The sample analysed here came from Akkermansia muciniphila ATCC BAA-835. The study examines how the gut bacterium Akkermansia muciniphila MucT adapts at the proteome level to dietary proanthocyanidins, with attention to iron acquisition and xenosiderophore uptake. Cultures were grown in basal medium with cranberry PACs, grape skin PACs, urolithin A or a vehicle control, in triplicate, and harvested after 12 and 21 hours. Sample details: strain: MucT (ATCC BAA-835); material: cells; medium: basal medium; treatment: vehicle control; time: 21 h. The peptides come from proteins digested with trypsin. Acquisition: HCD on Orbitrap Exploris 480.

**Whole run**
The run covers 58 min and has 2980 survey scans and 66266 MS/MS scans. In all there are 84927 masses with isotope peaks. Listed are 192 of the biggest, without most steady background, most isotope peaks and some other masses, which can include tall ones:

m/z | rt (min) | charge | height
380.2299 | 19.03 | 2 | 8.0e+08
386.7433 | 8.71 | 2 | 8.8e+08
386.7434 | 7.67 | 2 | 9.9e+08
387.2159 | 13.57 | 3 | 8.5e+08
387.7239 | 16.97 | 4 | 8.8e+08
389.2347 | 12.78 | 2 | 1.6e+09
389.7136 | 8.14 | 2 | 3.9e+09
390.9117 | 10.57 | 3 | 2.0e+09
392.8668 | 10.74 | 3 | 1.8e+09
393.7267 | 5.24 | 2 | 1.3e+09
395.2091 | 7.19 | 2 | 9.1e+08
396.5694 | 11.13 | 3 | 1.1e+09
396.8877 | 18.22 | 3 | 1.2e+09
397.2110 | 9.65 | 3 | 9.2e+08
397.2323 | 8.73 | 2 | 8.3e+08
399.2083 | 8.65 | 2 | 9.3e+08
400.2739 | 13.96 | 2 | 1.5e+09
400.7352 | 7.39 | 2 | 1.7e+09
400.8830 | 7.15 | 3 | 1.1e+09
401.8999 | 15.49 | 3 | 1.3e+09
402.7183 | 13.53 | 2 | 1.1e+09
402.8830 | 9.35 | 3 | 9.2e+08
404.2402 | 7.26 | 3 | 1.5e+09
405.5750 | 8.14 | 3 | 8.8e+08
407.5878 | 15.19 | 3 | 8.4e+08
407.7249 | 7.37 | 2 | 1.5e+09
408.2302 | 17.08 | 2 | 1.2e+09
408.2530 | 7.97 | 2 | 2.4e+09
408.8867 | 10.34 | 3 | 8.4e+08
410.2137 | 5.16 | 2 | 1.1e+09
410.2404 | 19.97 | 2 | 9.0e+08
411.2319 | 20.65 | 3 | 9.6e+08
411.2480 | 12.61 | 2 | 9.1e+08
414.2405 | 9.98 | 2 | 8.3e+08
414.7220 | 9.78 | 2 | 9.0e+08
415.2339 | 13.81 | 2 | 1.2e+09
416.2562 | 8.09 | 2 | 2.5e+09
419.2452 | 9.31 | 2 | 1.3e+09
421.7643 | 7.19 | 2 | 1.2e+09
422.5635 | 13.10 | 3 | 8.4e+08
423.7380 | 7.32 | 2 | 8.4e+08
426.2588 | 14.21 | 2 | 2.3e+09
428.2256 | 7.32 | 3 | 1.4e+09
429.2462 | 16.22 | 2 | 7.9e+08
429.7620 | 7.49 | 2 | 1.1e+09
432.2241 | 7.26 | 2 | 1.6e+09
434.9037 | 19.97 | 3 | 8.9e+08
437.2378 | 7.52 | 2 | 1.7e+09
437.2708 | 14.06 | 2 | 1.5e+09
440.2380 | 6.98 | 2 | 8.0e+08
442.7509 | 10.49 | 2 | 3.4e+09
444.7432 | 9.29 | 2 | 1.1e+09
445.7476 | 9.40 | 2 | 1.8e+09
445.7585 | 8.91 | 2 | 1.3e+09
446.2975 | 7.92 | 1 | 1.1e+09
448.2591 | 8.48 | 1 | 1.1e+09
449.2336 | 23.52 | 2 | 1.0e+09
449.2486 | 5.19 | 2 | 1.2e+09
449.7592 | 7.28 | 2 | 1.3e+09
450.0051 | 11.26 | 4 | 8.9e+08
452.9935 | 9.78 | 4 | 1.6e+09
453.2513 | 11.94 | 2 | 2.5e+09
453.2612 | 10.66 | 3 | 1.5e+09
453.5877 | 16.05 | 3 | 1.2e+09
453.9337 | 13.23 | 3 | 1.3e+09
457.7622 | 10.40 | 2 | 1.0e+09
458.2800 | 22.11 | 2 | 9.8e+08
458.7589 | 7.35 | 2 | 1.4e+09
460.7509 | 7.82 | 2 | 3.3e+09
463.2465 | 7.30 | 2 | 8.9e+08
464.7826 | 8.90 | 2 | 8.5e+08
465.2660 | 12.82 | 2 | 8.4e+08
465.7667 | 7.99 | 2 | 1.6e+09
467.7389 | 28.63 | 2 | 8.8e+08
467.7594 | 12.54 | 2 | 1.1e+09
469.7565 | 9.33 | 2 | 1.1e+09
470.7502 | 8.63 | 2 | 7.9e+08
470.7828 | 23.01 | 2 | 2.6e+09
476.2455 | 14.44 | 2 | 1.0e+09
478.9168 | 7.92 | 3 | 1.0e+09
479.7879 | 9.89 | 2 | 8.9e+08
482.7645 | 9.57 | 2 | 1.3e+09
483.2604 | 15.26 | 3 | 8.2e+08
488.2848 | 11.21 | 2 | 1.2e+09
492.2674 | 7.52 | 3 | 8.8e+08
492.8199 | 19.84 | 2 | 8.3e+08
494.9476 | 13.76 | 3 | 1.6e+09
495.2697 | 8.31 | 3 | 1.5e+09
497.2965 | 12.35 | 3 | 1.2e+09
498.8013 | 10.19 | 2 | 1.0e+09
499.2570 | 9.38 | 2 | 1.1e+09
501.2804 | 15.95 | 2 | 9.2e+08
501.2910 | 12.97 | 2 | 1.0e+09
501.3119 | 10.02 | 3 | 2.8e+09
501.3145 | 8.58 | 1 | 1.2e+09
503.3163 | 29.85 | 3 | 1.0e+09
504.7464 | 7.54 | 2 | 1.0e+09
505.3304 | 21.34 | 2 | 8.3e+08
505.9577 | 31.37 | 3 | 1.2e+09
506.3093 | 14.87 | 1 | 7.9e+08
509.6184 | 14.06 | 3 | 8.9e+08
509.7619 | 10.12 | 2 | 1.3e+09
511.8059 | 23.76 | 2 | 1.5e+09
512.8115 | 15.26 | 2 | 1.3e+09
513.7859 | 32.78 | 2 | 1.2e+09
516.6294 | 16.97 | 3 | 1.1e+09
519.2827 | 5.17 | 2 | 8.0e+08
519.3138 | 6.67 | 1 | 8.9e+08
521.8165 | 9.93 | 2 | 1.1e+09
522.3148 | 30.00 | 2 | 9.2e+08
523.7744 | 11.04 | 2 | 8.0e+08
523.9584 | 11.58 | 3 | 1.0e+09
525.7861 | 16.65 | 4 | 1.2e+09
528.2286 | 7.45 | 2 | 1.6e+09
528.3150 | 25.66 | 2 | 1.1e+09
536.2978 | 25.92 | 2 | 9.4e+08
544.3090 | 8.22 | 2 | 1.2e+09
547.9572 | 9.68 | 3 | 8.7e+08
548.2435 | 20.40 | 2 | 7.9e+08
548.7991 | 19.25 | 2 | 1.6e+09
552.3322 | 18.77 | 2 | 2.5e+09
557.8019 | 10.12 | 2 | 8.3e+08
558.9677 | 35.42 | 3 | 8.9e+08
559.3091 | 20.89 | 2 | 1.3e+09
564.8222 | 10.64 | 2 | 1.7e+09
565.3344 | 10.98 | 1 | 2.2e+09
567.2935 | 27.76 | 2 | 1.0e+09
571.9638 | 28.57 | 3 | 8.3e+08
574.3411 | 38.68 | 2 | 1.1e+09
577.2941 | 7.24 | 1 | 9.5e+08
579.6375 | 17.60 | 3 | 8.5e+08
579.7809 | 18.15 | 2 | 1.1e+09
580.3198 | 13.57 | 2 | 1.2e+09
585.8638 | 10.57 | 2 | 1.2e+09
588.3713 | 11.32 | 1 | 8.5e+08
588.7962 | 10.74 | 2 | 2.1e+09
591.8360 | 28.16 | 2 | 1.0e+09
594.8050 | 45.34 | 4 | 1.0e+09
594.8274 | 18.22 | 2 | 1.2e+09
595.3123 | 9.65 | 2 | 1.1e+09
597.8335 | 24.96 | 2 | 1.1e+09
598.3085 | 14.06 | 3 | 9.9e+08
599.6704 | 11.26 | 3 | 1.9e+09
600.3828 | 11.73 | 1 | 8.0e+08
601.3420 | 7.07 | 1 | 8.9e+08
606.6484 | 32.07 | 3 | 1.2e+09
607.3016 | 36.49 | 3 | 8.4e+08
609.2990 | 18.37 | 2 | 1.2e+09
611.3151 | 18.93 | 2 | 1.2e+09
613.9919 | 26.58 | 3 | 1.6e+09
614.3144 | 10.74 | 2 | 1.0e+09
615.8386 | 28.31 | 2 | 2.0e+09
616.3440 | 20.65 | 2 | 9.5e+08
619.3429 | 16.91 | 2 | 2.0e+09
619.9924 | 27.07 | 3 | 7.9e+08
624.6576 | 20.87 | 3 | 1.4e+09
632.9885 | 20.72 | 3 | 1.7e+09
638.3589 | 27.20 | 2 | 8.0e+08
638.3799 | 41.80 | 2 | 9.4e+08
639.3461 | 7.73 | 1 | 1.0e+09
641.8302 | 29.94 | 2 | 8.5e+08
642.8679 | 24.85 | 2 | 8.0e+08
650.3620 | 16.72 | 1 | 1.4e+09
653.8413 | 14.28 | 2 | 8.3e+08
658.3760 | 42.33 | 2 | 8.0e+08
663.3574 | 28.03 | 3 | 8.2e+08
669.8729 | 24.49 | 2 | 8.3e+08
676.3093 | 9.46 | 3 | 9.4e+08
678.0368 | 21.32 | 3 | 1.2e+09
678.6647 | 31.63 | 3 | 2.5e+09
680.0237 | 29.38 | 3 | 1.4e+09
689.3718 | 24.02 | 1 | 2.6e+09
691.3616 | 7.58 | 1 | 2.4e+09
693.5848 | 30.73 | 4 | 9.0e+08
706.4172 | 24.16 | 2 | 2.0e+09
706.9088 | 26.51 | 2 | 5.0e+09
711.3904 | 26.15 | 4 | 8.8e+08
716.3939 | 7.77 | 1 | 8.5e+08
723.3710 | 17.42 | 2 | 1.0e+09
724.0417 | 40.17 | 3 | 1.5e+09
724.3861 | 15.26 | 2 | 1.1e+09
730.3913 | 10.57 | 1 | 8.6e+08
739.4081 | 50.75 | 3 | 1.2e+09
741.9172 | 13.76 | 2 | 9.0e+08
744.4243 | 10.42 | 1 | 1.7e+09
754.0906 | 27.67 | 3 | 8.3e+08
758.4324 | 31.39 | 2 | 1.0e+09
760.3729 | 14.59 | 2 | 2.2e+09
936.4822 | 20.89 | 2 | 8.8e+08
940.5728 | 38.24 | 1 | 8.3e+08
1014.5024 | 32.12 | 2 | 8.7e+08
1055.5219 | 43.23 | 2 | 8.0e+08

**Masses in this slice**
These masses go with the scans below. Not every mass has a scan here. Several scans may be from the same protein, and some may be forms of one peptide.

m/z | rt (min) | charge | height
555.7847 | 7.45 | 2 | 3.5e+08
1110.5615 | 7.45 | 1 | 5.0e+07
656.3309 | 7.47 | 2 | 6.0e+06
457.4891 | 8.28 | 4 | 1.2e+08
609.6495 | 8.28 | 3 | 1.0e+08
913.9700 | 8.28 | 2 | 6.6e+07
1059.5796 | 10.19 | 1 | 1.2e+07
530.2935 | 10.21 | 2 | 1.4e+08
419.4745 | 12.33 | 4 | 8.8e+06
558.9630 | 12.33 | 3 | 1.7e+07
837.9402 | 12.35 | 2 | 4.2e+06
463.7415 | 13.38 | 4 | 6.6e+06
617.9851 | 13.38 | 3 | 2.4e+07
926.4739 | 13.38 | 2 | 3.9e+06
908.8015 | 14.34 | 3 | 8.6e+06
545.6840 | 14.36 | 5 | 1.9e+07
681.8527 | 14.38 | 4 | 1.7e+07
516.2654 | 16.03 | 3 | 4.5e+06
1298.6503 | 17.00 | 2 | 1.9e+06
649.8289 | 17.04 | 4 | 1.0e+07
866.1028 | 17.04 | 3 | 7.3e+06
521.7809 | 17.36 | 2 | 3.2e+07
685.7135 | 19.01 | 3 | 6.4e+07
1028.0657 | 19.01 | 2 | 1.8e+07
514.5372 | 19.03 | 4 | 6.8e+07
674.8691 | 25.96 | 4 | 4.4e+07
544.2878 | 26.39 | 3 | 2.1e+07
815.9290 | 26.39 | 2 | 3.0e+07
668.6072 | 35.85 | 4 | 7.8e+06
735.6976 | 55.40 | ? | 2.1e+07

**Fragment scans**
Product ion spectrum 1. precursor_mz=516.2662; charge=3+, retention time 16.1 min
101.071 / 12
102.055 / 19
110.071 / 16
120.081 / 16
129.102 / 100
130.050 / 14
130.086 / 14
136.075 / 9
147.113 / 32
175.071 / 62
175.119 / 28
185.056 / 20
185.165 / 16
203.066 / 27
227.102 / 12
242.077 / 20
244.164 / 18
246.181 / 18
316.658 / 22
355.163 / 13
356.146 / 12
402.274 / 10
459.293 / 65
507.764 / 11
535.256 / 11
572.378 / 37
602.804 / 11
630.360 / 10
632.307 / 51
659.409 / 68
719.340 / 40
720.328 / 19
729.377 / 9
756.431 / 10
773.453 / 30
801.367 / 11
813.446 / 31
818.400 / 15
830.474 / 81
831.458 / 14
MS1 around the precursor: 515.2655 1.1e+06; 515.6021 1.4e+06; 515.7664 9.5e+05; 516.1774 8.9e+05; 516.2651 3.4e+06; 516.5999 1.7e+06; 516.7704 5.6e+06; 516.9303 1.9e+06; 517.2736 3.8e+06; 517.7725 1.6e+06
Call: QEKEITVSPEQMK
How sure: fairly confident
Runners-up: none in contention
From: Peptidyl-prolyl cis-trans isomerase (Amuc_1282, B2URM2)
Annotated peaks: [(101.071, "a1"), (102.055, "immonium E"), (129.102, "y1-H2O"), (130.086, "y1-NH3"), (147.113, "y1"), (316.658, "y5^2"), (355.163, "PEQ internal"), (507.764, "y9-H2O^2"), (535.256, "y4"), (632.307, "y5"), (719.340, "y6"), (729.377, "b6")]
Apparently also in the isolation window: DSGNSLGGVVK (2+, m/z 516.77): b2 203.066, y2 246.181, y4 402.274, y5 459.293, y6 572.378, y7 659.409, y8 773.453, y9 830.474

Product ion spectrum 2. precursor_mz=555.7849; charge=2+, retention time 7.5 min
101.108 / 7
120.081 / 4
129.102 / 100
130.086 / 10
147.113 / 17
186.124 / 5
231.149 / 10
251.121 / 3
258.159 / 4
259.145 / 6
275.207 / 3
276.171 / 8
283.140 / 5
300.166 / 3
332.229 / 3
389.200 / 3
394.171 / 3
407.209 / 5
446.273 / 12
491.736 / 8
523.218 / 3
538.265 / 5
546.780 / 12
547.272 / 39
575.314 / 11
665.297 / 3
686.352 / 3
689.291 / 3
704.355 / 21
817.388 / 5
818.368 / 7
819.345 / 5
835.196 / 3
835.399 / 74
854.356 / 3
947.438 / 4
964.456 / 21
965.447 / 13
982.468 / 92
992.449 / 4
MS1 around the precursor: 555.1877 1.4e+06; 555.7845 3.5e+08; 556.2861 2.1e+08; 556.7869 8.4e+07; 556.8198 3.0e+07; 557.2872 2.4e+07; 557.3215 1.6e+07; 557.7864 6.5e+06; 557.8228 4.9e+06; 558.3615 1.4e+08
Call: KFMEENGKK
How sure: confident
Runners-up: none in contention
From: Peptidyl-prolyl cis-trans isomerase (Amuc_1282, B2URM2)
Annotated peaks: [(101.108, "a1"), (120.081, "immonium F"), (129.102, "y1-H2O"), (130.086, "y1-NH3"), (147.113, "y1"), (186.124, "GK internal"), (258.159, "b2-H2O"), (259.145, "b2-NH3"), (275.207, "y2"), (276.171, "b2"), (300.166, "NGK internal"), (332.229, "y3"), (389.200, "b3-H2O"), (407.209, "b3"), (446.273, "y4"), (491.736, "y8^2"), (546.780, "precursor-H2O^2"), (547.272, "precursor-NH3^2"), (575.314, "y5"), (665.297, "b5"), (686.352, "y6-H2O"), (704.355, "y6"), (817.388, "y7-H2O"), (818.368, "y7-NH3"), (835.399, "y7"), (947.438, "b8-NH3"), (964.456, "b8"), (965.447, "y8-NH3"), (982.468, "y8")]

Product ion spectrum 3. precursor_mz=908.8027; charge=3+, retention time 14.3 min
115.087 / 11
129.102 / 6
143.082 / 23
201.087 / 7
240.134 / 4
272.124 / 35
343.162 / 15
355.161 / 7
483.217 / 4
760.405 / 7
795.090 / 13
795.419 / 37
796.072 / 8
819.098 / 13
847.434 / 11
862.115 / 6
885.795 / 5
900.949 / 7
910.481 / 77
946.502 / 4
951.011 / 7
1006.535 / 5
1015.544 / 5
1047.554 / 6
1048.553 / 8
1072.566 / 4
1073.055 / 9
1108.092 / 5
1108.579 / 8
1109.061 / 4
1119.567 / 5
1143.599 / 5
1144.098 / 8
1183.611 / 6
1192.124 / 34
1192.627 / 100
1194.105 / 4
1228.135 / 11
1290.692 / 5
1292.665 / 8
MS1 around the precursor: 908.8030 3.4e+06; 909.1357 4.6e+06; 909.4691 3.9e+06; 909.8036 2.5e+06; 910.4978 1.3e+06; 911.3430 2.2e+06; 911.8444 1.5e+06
Call: AAEAPAADQPKQEKEITVSPEQMKK
How sure: fairly confident
Runners-up: none in contention
From: Peptidyl-prolyl cis-trans isomerase (Amuc_1282, B2URM2)
Annotated peaks: [(115.087, "a2"), (129.102, "y1-H2O"), (143.082, "b2"), (240.134, "APA internal"), (272.124, "b3"), (343.162, "b4"), (355.161, "PEQ internal"), (483.217, "PAADQ internal"), (760.405, "y6"), (847.434, "y7"), (946.502, "y8"), (1047.554, "y9"), (1048.553, "y9 isotope"), (1143.599, "y10-NH3")]

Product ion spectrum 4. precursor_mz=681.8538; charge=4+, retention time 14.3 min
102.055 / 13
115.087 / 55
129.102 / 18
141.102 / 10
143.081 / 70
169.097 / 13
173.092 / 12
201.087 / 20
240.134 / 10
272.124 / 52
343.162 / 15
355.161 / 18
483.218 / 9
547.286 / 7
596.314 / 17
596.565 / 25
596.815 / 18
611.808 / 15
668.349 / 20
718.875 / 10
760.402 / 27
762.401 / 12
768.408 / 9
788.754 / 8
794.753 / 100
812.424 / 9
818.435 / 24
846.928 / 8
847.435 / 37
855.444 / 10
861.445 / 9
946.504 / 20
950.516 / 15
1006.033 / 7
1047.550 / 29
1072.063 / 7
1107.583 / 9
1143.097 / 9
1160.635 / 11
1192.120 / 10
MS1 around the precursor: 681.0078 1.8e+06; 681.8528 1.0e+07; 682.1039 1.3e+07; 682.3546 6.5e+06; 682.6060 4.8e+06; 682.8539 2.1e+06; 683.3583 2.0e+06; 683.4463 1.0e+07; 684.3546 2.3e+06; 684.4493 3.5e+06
The same neutral mass as scan 3, in a different charge state and at about the same time. Recurring here: scan 3's b2, b3, b4, y6, y7, y8 and y9.
Call: AAEAPAADQPKQEKEITVSPEQMKK
How sure: confident
Runners-up: none in contention
From: Peptidyl-prolyl cis-trans isomerase (Amuc_1282, B2URM2)
Annotated peaks: [(102.055, "immonium E"), (115.087, "a2"), (129.102, "y1-H2O"), (141.102, "AP-CO internal"), (143.081, "b2"), (169.097, "AP internal"), (173.092, "AE-CO internal"), (201.087, "AE internal"), (240.134, "APA internal"), (272.124, "b3"), (343.162, "b4"), (355.161, "PEQ internal"), (483.218, "PAADQ internal"), (760.402, "y6"), (762.401, "y20^3"), (794.753, "y21^3"), (818.435, "y22^3"), (847.435, "y7"), (861.445, "y23^3"), (946.504, "y8"), (950.516, "y16^2"), (1006.033, "y17-NH3^2"), (1047.550, "y9"), (1072.063, "y18^2"), (1107.583, "y19^2"), (1143.097, "y20^2"), (1160.635, "y10")]

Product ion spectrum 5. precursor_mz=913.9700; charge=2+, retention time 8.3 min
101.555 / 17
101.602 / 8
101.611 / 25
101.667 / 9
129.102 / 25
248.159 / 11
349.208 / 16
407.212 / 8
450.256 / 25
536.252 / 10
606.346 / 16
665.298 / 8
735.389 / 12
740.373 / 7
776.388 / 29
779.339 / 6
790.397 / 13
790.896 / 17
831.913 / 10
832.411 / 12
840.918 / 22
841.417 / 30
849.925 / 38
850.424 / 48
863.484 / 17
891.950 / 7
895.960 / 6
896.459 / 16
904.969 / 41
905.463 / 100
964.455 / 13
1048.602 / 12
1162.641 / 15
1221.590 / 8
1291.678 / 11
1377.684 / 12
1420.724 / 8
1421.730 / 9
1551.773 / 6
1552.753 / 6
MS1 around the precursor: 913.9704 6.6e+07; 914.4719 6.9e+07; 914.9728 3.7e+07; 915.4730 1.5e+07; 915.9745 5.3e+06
Against scan 2, the neutral mass is about 716.37 Da heavier. Shared peaks include that scan's b3, b5 and b8. Moved by the same mass: that scan's y1 to 863.484 (y8 here), y3 to 1048.602 (y10 here), y4 to 1162.641 (y11 here), y5 to 1291.678 (y12 here), y6 to 1420.724 (y13 here).
Call: KFMEENGKKEGVTTTK
How sure: confident
Runners-up: none in contention
From: Peptidyl-prolyl cis-trans isomerase (Amuc_1282, B2URM2)
Annotated peaks: [(129.102, "y1-H2O"), (248.159, "y2"), (349.208, "y3"), (407.212, "b3"), (450.256, "y4"), (536.252, "b4"), (606.346, "y6"), (665.298, "b5"), (735.389, "y7"), (776.388, "y14^2"), (779.339, "b6"), (790.397, "b14^2"), (790.896, "b14^2 isotope"), (831.913, "b15-H2O^2"), (832.411, "b15-NH3^2"), (840.918, "b15^2"), (841.417, "y15-NH3^2"), (849.925, "y15^2"), (850.424, "y15^2 isotope"), (863.484, "y8"), (904.969, "precursor-H2O^2"), (905.463, "precursor-NH3^2"), (964.455, "b8"), (1048.602, "y10"), (1162.641, "y11"), (1221.590, "b10"), (1291.678, "y12"), (1377.684, "b12"), (1420.724, "y13"), (1421.730, "y13 isotope"), (1551.773, "y14")]

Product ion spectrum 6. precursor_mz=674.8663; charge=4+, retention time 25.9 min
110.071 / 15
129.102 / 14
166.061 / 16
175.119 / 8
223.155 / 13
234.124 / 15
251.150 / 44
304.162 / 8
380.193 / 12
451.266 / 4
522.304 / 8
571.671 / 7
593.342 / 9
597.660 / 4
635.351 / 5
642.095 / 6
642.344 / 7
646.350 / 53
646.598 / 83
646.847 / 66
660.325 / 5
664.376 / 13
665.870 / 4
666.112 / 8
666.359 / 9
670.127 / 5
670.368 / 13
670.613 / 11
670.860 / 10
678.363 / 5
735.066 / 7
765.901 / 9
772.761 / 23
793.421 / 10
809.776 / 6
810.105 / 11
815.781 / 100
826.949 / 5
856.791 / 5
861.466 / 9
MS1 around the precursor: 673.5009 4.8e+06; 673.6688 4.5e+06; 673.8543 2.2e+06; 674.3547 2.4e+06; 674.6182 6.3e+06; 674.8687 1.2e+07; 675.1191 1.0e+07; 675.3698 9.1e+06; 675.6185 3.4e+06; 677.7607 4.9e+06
Call: KPAKDQEQLKPALDAFQKQIDER
How sure: tentative
Runners-up: none in contention
From: Peptidyl-prolyl cis-trans isomerase (Amuc_1282, B2URM2), if the peptide is right
Annotated peaks: [(175.119, "y1"), (304.162, "y2"), (522.304, "b5-H2O"), (670.368, "precursor-H2O^4"), (670.613, "precursor-NH3^4"), (670.860, "precursor-NH3^4 isotope"), (765.901, "y13^2"), (856.791, "y22^3")]

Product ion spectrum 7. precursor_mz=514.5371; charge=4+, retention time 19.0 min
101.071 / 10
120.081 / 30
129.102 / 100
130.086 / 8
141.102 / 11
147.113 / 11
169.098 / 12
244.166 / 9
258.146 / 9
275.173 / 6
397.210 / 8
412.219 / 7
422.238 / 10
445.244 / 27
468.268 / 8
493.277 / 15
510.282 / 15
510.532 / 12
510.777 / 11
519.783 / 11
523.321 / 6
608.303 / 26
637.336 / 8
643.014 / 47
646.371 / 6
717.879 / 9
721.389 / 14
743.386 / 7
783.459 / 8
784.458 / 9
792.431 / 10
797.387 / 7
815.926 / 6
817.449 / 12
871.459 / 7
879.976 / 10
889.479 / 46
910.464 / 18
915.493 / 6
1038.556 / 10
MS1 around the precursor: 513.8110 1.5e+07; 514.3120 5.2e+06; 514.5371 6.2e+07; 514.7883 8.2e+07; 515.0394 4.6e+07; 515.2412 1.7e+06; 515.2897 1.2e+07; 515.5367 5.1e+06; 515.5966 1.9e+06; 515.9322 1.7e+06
Call: KPAKDQEQLKPALDAFQK
How sure: confident
Runners-up: none in contention
From: Peptidyl-prolyl cis-trans isomerase (Amuc_1282, B2URM2)
Annotated peaks: [(101.071, "immonium Q"), (120.081, "immonium F"), (129.102, "y1-H2O"), (130.086, "y1-NH3"), (141.102, "PA-CO internal"), (147.113, "y1"), (169.098, "PA internal"), (258.146, "y2-NH3"), (275.173, "y2"), (397.210, "PALD internal"), (412.219, "PAKD internal"), (422.238, "y3"), (445.244, "y8^2"), (493.277, "y4"), (510.282, "precursor-NH3^4"), (510.532, "precursor-NH3^4 isotope"), (510.777, "b9-H2O^2"), (519.783, "b9^2"), (608.303, "y5"), (643.014, "y17^3"), (721.389, "y6"), (792.431, "y7"), (815.926, "y14^2"), (817.449, "b15^2"), (879.976, "y15^2"), (889.479, "y8"), (915.493, "y16^2"), (1038.556, "b9")]

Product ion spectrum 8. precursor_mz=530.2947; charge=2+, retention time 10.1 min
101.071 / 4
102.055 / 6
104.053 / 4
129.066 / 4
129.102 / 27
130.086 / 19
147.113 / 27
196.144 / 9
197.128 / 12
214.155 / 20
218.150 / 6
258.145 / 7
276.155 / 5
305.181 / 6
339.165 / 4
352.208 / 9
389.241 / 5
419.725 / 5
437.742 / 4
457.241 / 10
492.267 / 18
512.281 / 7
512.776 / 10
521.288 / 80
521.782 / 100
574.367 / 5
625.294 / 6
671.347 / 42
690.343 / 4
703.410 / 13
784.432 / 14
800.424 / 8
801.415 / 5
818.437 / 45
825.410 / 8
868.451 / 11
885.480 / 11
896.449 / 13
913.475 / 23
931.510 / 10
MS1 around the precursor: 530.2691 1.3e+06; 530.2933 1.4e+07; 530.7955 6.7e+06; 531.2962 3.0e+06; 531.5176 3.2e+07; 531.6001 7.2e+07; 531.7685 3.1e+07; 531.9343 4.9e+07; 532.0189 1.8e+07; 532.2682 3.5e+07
Call: QIDERISAK
How sure: confident
Runners-up: none in contention
From: Peptidyl-prolyl cis-trans isomerase (Amuc_1282, B2URM2)
Annotated peaks: [(101.071, "a1"), (102.055, "immonium E"), (129.102, "y1-H2O"), (130.086, "y1-NH3"), (147.113, "y1"), (214.155, "a2"), (218.150, "y2"), (305.181, "y3"), (339.165, "b3-H2O"), (352.208, "y6^2"), (457.241, "b8^2"), (521.288, "precursor-H2O^2"), (521.782, "precursor-NH3^2"), (574.367, "y5"), (625.294, "b5-NH3"), (703.410, "y6"), (800.424, "y7-H2O"), (801.415, "y7-NH3"), (818.437, "y7"), (825.410, "b7-NH3"), (885.480, "a8"), (896.449, "b8-NH3"), (913.475, "b8")]

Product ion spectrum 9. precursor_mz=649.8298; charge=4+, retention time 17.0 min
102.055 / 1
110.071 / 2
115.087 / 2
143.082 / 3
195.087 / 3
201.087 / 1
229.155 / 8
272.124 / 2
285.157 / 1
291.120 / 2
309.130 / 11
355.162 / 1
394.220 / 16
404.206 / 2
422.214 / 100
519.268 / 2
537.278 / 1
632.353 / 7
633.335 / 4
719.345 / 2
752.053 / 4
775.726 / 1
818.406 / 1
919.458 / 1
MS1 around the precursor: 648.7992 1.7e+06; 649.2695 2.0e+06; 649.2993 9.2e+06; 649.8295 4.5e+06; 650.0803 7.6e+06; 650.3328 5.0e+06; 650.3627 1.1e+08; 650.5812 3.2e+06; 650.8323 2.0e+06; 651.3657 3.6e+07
Relative to scan 4, this peptide measures about 128.10 Da lighter. Recurring here: scan 4's b2 and b3. Moved by the same mass, divided by the ion's charge: that scan's y7 to 719.345 (y6 here), y8 to 818.406 (y7 here), y9 to 919.458 (y8 here), y21^3 to 752.053 (y20^3 here), y22^3 to 775.726 (y21^3 here).
Call: AAEAPAADQPKQEKEITVSPEQMK
How sure: fairly confident
Runners-up: none in contention
From: Peptidyl-prolyl cis-trans isomerase (Amuc_1282, B2URM2)
Annotated peaks: [(102.055, "immonium E"), (115.087, "a2"), (143.082, "b2"), (272.124, "b3"), (719.345, "y6"), (752.053, "y20^3"), (775.726, "y21^3"), (818.406, "y7"), (919.458, "y8")]

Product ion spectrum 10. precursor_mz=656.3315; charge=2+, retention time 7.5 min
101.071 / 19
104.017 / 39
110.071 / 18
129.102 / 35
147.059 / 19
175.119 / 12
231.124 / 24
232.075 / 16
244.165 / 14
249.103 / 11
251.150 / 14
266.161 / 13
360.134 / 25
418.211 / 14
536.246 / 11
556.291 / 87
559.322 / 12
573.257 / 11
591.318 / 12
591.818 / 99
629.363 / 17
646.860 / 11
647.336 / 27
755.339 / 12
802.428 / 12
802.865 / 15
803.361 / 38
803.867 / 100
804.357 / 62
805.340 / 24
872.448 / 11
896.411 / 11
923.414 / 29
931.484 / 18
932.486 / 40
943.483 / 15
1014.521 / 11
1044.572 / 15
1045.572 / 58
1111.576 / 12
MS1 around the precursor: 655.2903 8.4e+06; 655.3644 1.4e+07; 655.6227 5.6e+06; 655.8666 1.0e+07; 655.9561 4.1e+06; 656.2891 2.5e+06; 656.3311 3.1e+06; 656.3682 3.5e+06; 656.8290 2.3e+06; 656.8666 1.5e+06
Call: EAPAADQPKQEK
How sure: confident
Runners-up: none in contention
From: Peptidyl-prolyl cis-trans isomerase (Amuc_1282, B2URM2)
Annotated peaks: [(101.071, "immonium Q"), (129.102, "y1-H2O"), (556.291, "y10^2"), (629.363, "y5"), (872.448, "y7"), (943.483, "y8"), (1014.521, "y9"), (1111.576, "y10")]

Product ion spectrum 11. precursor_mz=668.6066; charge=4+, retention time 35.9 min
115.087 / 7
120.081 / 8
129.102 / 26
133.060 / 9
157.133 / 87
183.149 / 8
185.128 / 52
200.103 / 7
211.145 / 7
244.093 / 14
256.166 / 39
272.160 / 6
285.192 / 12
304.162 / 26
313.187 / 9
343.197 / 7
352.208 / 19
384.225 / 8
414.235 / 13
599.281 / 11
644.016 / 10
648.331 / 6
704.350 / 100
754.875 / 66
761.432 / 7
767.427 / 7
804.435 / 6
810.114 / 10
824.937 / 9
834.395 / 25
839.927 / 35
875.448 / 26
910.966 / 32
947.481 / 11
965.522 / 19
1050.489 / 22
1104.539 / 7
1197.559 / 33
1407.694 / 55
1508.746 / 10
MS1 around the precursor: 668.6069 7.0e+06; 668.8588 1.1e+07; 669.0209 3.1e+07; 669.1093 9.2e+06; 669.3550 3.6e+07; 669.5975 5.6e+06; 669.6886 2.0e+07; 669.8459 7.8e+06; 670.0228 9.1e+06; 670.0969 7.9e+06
Call: DQEQLKPALDAFQKQIDERISAK
How sure: tentative
Runners-up: none in contention
From: Peptidyl-prolyl cis-trans isomerase (Amuc_1282, B2URM2), if the peptide is right
Annotated peaks: [(120.081, "immonium F"), (129.102, "y1-H2O"), (244.093, "b2"), (343.197, "y6-H2O^2"), (352.208, "y6^2"), (644.016, "y17^3"), (767.427, "y13^2"), (810.114, "y21^3"), (824.937, "y14^2"), (965.522, "y17^2")]
Apparently also in the isolation window: AIAAGITPIFCIGETKDER (3+, m/z 669.02): b2 185.128, b3 256.166, y2 304.162, b5 384.225, y5 648.331, y7 834.395, y8 947.481, y9 1050.489, y10 1197.559, y12 1407.694, y13 1508.746

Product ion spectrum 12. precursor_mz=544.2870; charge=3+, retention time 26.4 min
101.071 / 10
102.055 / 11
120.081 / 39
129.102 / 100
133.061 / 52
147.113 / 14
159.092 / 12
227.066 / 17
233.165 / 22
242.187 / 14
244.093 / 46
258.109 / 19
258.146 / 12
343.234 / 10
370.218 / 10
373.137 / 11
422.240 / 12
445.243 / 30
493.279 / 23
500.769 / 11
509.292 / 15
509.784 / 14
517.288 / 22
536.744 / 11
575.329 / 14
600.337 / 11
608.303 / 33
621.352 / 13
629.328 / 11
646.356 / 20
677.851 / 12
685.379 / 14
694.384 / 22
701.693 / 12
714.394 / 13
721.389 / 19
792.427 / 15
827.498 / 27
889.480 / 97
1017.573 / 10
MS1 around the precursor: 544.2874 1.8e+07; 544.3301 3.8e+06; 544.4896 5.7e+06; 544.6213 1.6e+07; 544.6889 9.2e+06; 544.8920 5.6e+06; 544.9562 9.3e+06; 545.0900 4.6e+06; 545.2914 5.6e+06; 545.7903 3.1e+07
Relative to scan 7, the neutral mass is about 424.28 Da lighter. Recurring here: scan 7's y1, y3, y4, y5, y6, y7, y8 and y8^2.
Call: DQEQLKPALDAFQK
How sure: confident
Runners-up: none in contention
From: Peptidyl-prolyl cis-trans isomerase (Amuc_1282, B2URM2)
Annotated peaks: [(101.071, "immonium Q"), (102.055, "immonium E"), (120.081, "immonium F"), (129.102, "y1-H2O"), (147.113, "y1"), (227.066, "b2-NH3"), (242.187, "LK internal"), (244.093, "b2"), (258.109, "QE internal"), (258.146, "y2-NH3"), (373.137, "b3"), (422.240, "y3"), (445.243, "y8^2"), (493.279, "y4"), (509.292, "y9^2"), (608.303, "y5"), (621.352, "y11-NH3^2"), (685.379, "y12-H2O^2"), (694.384, "y12^2"), (721.389, "y6"), (792.427, "y7"), (889.480, "y8"), (1017.573, "y9")]

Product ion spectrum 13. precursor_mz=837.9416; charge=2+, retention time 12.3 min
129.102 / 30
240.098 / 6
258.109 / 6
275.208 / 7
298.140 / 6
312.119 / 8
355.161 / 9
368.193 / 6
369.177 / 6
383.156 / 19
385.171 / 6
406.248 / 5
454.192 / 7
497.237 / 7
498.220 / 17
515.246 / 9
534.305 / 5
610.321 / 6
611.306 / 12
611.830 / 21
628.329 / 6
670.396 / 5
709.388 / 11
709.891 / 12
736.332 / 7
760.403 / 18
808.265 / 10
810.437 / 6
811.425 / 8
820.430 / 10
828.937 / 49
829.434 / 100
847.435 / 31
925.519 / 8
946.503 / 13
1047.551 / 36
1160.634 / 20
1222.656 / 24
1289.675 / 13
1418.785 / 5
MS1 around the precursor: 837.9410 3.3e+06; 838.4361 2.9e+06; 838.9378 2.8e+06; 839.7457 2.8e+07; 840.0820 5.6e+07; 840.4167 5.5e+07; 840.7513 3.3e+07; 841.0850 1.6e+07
Relative to scan 1, the neutral mass is about 128.09 Da heavier. Moved by the same mass: that scan's y1 to 275.208 (y2 here), y5 to 760.403 (y6 here), y6 to 847.435 (y7 here).
Call: QEKEITVSPEQMKK
How sure: confident
Runners-up: none in contention
From: Peptidyl-prolyl cis-trans isomerase (Amuc_1282, B2URM2)
Annotated peaks: [(129.102, "y1-H2O"), (240.098, "b2-H2O"), (258.109, "b2"), (275.208, "y2"), (355.161, "PEQ internal"), (368.193, "b3-H2O"), (369.177, "b3-NH3"), (406.248, "y3"), (497.237, "b4-H2O"), (498.220, "b4-NH3"), (515.246, "b4"), (534.305, "y4"), (610.321, "b5-H2O"), (611.306, "b5-NH3"), (628.329, "b5"), (709.388, "y12^2"), (709.891, "y12^2 isotope"), (760.403, "y6"), (810.437, "b7-H2O"), (811.425, "b7-NH3"), (828.937, "precursor-H2O^2"), (829.434, "precursor-NH3^2"), (847.435, "y7"), (946.503, "y8"), (1047.551, "y9"), (1160.634, "y10"), (1289.675, "y11")]

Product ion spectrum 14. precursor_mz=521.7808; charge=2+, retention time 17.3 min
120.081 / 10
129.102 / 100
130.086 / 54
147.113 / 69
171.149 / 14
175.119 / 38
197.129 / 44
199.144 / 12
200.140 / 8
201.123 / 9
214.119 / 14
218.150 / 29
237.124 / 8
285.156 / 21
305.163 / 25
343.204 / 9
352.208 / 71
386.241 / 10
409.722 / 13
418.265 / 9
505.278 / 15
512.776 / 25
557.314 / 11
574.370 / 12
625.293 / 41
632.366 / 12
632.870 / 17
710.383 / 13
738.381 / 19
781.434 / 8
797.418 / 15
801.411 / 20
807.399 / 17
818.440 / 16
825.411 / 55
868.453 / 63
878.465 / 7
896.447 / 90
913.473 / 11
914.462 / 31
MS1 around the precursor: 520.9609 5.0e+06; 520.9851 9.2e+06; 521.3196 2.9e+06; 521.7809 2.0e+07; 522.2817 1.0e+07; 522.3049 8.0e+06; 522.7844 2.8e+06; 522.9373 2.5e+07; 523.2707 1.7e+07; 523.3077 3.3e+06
Against scan 8, this peptide measures about 17.03 Da lighter. Recurring here: scan 8's y1, y2, y5, y6^2 and y7. Moved by the same mass: that scan's b8 to 896.447.
Call: [-17.0265]-QIDERISAK
How sure: confident
Runners-up: none in contention
From: Peptidyl-prolyl cis-trans isomerase (Amuc_1282, B2URM2)
Annotated peaks: [(129.102, "y1-H2O"), (130.086, "y1-NH3"), (147.113, "y1"), (197.129, "a2"), (200.140, "y2-H2O"), (201.123, "y2-NH3"), (218.150, "y2"), (343.204, "y6-H2O^2"), (352.208, "y6^2"), (409.722, "y7^2"), (418.265, "y4"), (512.776, "precursor-H2O^2"), (574.370, "y5"), (625.293, "b5"), (710.383, "a6"), (738.381, "b6"), (797.418, "a7"), (801.411, "y7-NH3"), (807.399, "b7-H2O"), (818.440, "y7"), (825.411, "b7"), (868.453, "a8"), (896.447, "b8")]

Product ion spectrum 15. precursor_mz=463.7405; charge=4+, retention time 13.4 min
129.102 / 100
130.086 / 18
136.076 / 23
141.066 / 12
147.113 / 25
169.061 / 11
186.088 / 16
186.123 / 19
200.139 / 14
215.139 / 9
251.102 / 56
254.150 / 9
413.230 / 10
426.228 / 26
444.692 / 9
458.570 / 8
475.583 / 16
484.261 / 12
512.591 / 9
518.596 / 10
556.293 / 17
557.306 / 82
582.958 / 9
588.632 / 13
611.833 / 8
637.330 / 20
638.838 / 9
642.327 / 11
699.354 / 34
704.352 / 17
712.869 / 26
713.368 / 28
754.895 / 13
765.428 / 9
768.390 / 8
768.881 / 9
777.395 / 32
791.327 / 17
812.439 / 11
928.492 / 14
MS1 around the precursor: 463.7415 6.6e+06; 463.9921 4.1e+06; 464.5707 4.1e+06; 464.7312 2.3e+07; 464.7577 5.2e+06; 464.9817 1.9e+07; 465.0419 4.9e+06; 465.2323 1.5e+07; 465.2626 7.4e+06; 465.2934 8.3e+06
Call: ANLEASRKFMEENGKK
How sure: fairly confident
Runners-up: none in contention
From: Peptidyl-prolyl cis-trans isomerase (Amuc_1282, B2URM2)
Annotated peaks: [(129.102, "y1-H2O"), (130.086, "y1-NH3"), (147.113, "y1"), (169.061, "b2-NH3"), (186.088, "b2"), (475.583, "y12^3"), (518.596, "y13^3"), (556.293, "y14^3"), (557.306, "y5-H2O"), (704.352, "y6"), (712.869, "y12^2"), (713.368, "y12^2 isotope"), (768.390, "y13-H2O^2"), (768.881, "y13-NH3^2"), (777.395, "y13^2")]

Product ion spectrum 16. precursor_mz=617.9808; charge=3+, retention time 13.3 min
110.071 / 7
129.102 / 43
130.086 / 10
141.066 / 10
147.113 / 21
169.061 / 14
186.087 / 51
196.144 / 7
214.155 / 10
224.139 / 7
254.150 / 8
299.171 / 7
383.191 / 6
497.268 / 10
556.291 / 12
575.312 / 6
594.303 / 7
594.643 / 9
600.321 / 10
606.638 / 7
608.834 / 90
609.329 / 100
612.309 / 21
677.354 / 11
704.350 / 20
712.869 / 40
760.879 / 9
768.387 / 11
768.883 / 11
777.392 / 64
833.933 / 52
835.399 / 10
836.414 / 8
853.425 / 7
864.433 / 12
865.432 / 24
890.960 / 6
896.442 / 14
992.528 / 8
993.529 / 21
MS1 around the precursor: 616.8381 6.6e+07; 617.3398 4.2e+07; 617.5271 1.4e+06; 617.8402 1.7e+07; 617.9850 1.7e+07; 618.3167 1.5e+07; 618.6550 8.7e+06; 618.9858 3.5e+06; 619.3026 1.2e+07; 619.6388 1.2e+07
Same neutral mass as scan 15, at another charge and at about the same time. Shared peaks include scan 15's b2, y1, y6, y12^2, y13^2 and y14^3.
Call: ANLEASRKFMEENGKK
How sure: fairly confident
Runners-up: none in contention
From: Peptidyl-prolyl cis-trans isomerase (Amuc_1282, B2URM2)
Annotated peaks: [(129.102, "y1-H2O"), (130.086, "y1-NH3"), (147.113, "y1"), (169.061, "b2-NH3"), (186.087, "b2"), (299.171, "b3"), (556.291, "y14^3"), (575.312, "y5"), (594.303, "y15^3"), (594.643, "y15^3 isotope"), (612.309, "precursor-NH3^3"), (677.354, "y11^2"), (704.350, "y6"), (712.869, "y12^2"), (768.387, "y13-H2O^2"), (768.883, "y13-NH3^2"), (777.392, "y13^2"), (833.933, "y14^2"), (835.399, "y7"), (853.425, "b15^2"), (890.960, "y15^2")]

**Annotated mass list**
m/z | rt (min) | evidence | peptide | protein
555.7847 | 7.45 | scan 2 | KFMEENGKK | Peptidyl-prolyl cis-trans isomerase (B2URM2)
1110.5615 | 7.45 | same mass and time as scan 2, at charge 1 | KFMEENGKK | Peptidyl-prolyl cis-trans isomerase (B2URM2)
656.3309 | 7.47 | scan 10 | EAPAADQPKQEK | Peptidyl-prolyl cis-trans isomerase (B2URM2)
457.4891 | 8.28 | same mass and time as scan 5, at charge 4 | KFMEENGKKEGVTTTK | Peptidyl-prolyl cis-trans isomerase (B2URM2)
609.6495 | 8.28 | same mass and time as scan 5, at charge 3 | KFMEENGKKEGVTTTK | Peptidyl-prolyl cis-trans isomerase (B2URM2)
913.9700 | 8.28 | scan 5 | KFMEENGKKEGVTTTK | Peptidyl-prolyl cis-trans isomerase (B2URM2)
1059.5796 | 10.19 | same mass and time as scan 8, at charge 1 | QIDERISAK | Peptidyl-prolyl cis-trans isomerase (B2URM2)
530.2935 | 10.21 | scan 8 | QIDERISAK | Peptidyl-prolyl cis-trans isomerase (B2URM2)
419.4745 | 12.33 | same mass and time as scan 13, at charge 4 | QEKEITVSPEQMKK | Peptidyl-prolyl cis-trans isomerase (B2URM2)
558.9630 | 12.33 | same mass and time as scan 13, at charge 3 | QEKEITVSPEQMKK | Peptidyl-prolyl cis-trans isomerase (B2URM2)
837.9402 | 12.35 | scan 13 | QEKEITVSPEQMKK | Peptidyl-prolyl cis-trans isomerase (B2URM2)
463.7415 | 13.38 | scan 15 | ANLEASRKFMEENGKK | Peptidyl-prolyl cis-trans isomerase (B2URM2)
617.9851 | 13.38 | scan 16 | ANLEASRKFMEENGKK | Peptidyl-prolyl cis-trans isomerase (B2URM2)
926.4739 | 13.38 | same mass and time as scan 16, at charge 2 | ANLEASRKFMEENGKK | Peptidyl-prolyl cis-trans isomerase (B2URM2)
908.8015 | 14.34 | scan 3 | AAEAPAADQPKQEKEITVSPEQMKK | Peptidyl-prolyl cis-trans isomerase (B2URM2)
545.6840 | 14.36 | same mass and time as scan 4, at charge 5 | AAEAPAADQPKQEKEITVSPEQMKK | Peptidyl-prolyl cis-trans isomerase (B2URM2)
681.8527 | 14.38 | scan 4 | AAEAPAADQPKQEKEITVSPEQMKK | Peptidyl-prolyl cis-trans isomerase (B2URM2)
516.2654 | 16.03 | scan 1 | QEKEITVSPEQMK | Peptidyl-prolyl cis-trans isomerase (B2URM2)
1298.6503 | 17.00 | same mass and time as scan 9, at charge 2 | AAEAPAADQPKQEKEITVSPEQMK | Peptidyl-prolyl cis-trans isomerase (B2URM2)
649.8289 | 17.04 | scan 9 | AAEAPAADQPKQEKEITVSPEQMK | Peptidyl-prolyl cis-trans isomerase (B2URM2)
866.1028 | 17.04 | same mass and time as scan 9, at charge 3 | AAEAPAADQPKQEKEITVSPEQMK | Peptidyl-prolyl cis-trans isomerase (B2URM2)
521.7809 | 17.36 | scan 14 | [-17.0265]-QIDERISAK | Peptidyl-prolyl cis-trans isomerase (B2URM2)
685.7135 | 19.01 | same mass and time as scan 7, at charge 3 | KPAKDQEQLKPALDAFQK | Peptidyl-prolyl cis-trans isomerase (B2URM2)
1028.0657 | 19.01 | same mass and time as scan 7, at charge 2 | KPAKDQEQLKPALDAFQK | Peptidyl-prolyl cis-trans isomerase (B2URM2)
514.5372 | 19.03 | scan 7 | KPAKDQEQLKPALDAFQK | Peptidyl-prolyl cis-trans isomerase (B2URM2)
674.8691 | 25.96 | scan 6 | KPAKDQEQLKPALDAFQKQIDER (uncertain) | Peptidyl-prolyl cis-trans isomerase (B2URM2), if the peptide is right
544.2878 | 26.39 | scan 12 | DQEQLKPALDAFQK | Peptidyl-prolyl cis-trans isomerase (B2URM2)
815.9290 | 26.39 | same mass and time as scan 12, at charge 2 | DQEQLKPALDAFQK | Peptidyl-prolyl cis-trans isomerase (B2URM2)
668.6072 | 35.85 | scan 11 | DQEQLKPALDAFQKQIDERISAK (uncertain) | Peptidyl-prolyl cis-trans isomerase (B2URM2), if the peptide is right
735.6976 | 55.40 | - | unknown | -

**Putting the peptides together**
- Scans 1, 2, 3, 4, 5, 7, 8, 9, 10, 12, 13, 14, 15 and 16: 11 peptides of Peptidyl-prolyl cis-trans isomerase (Amuc_1282, B2URM2). These scans cover residues 26-50, 91-117 and 120-142 of its 277 residues. Scans 6 and 11 may belong here too.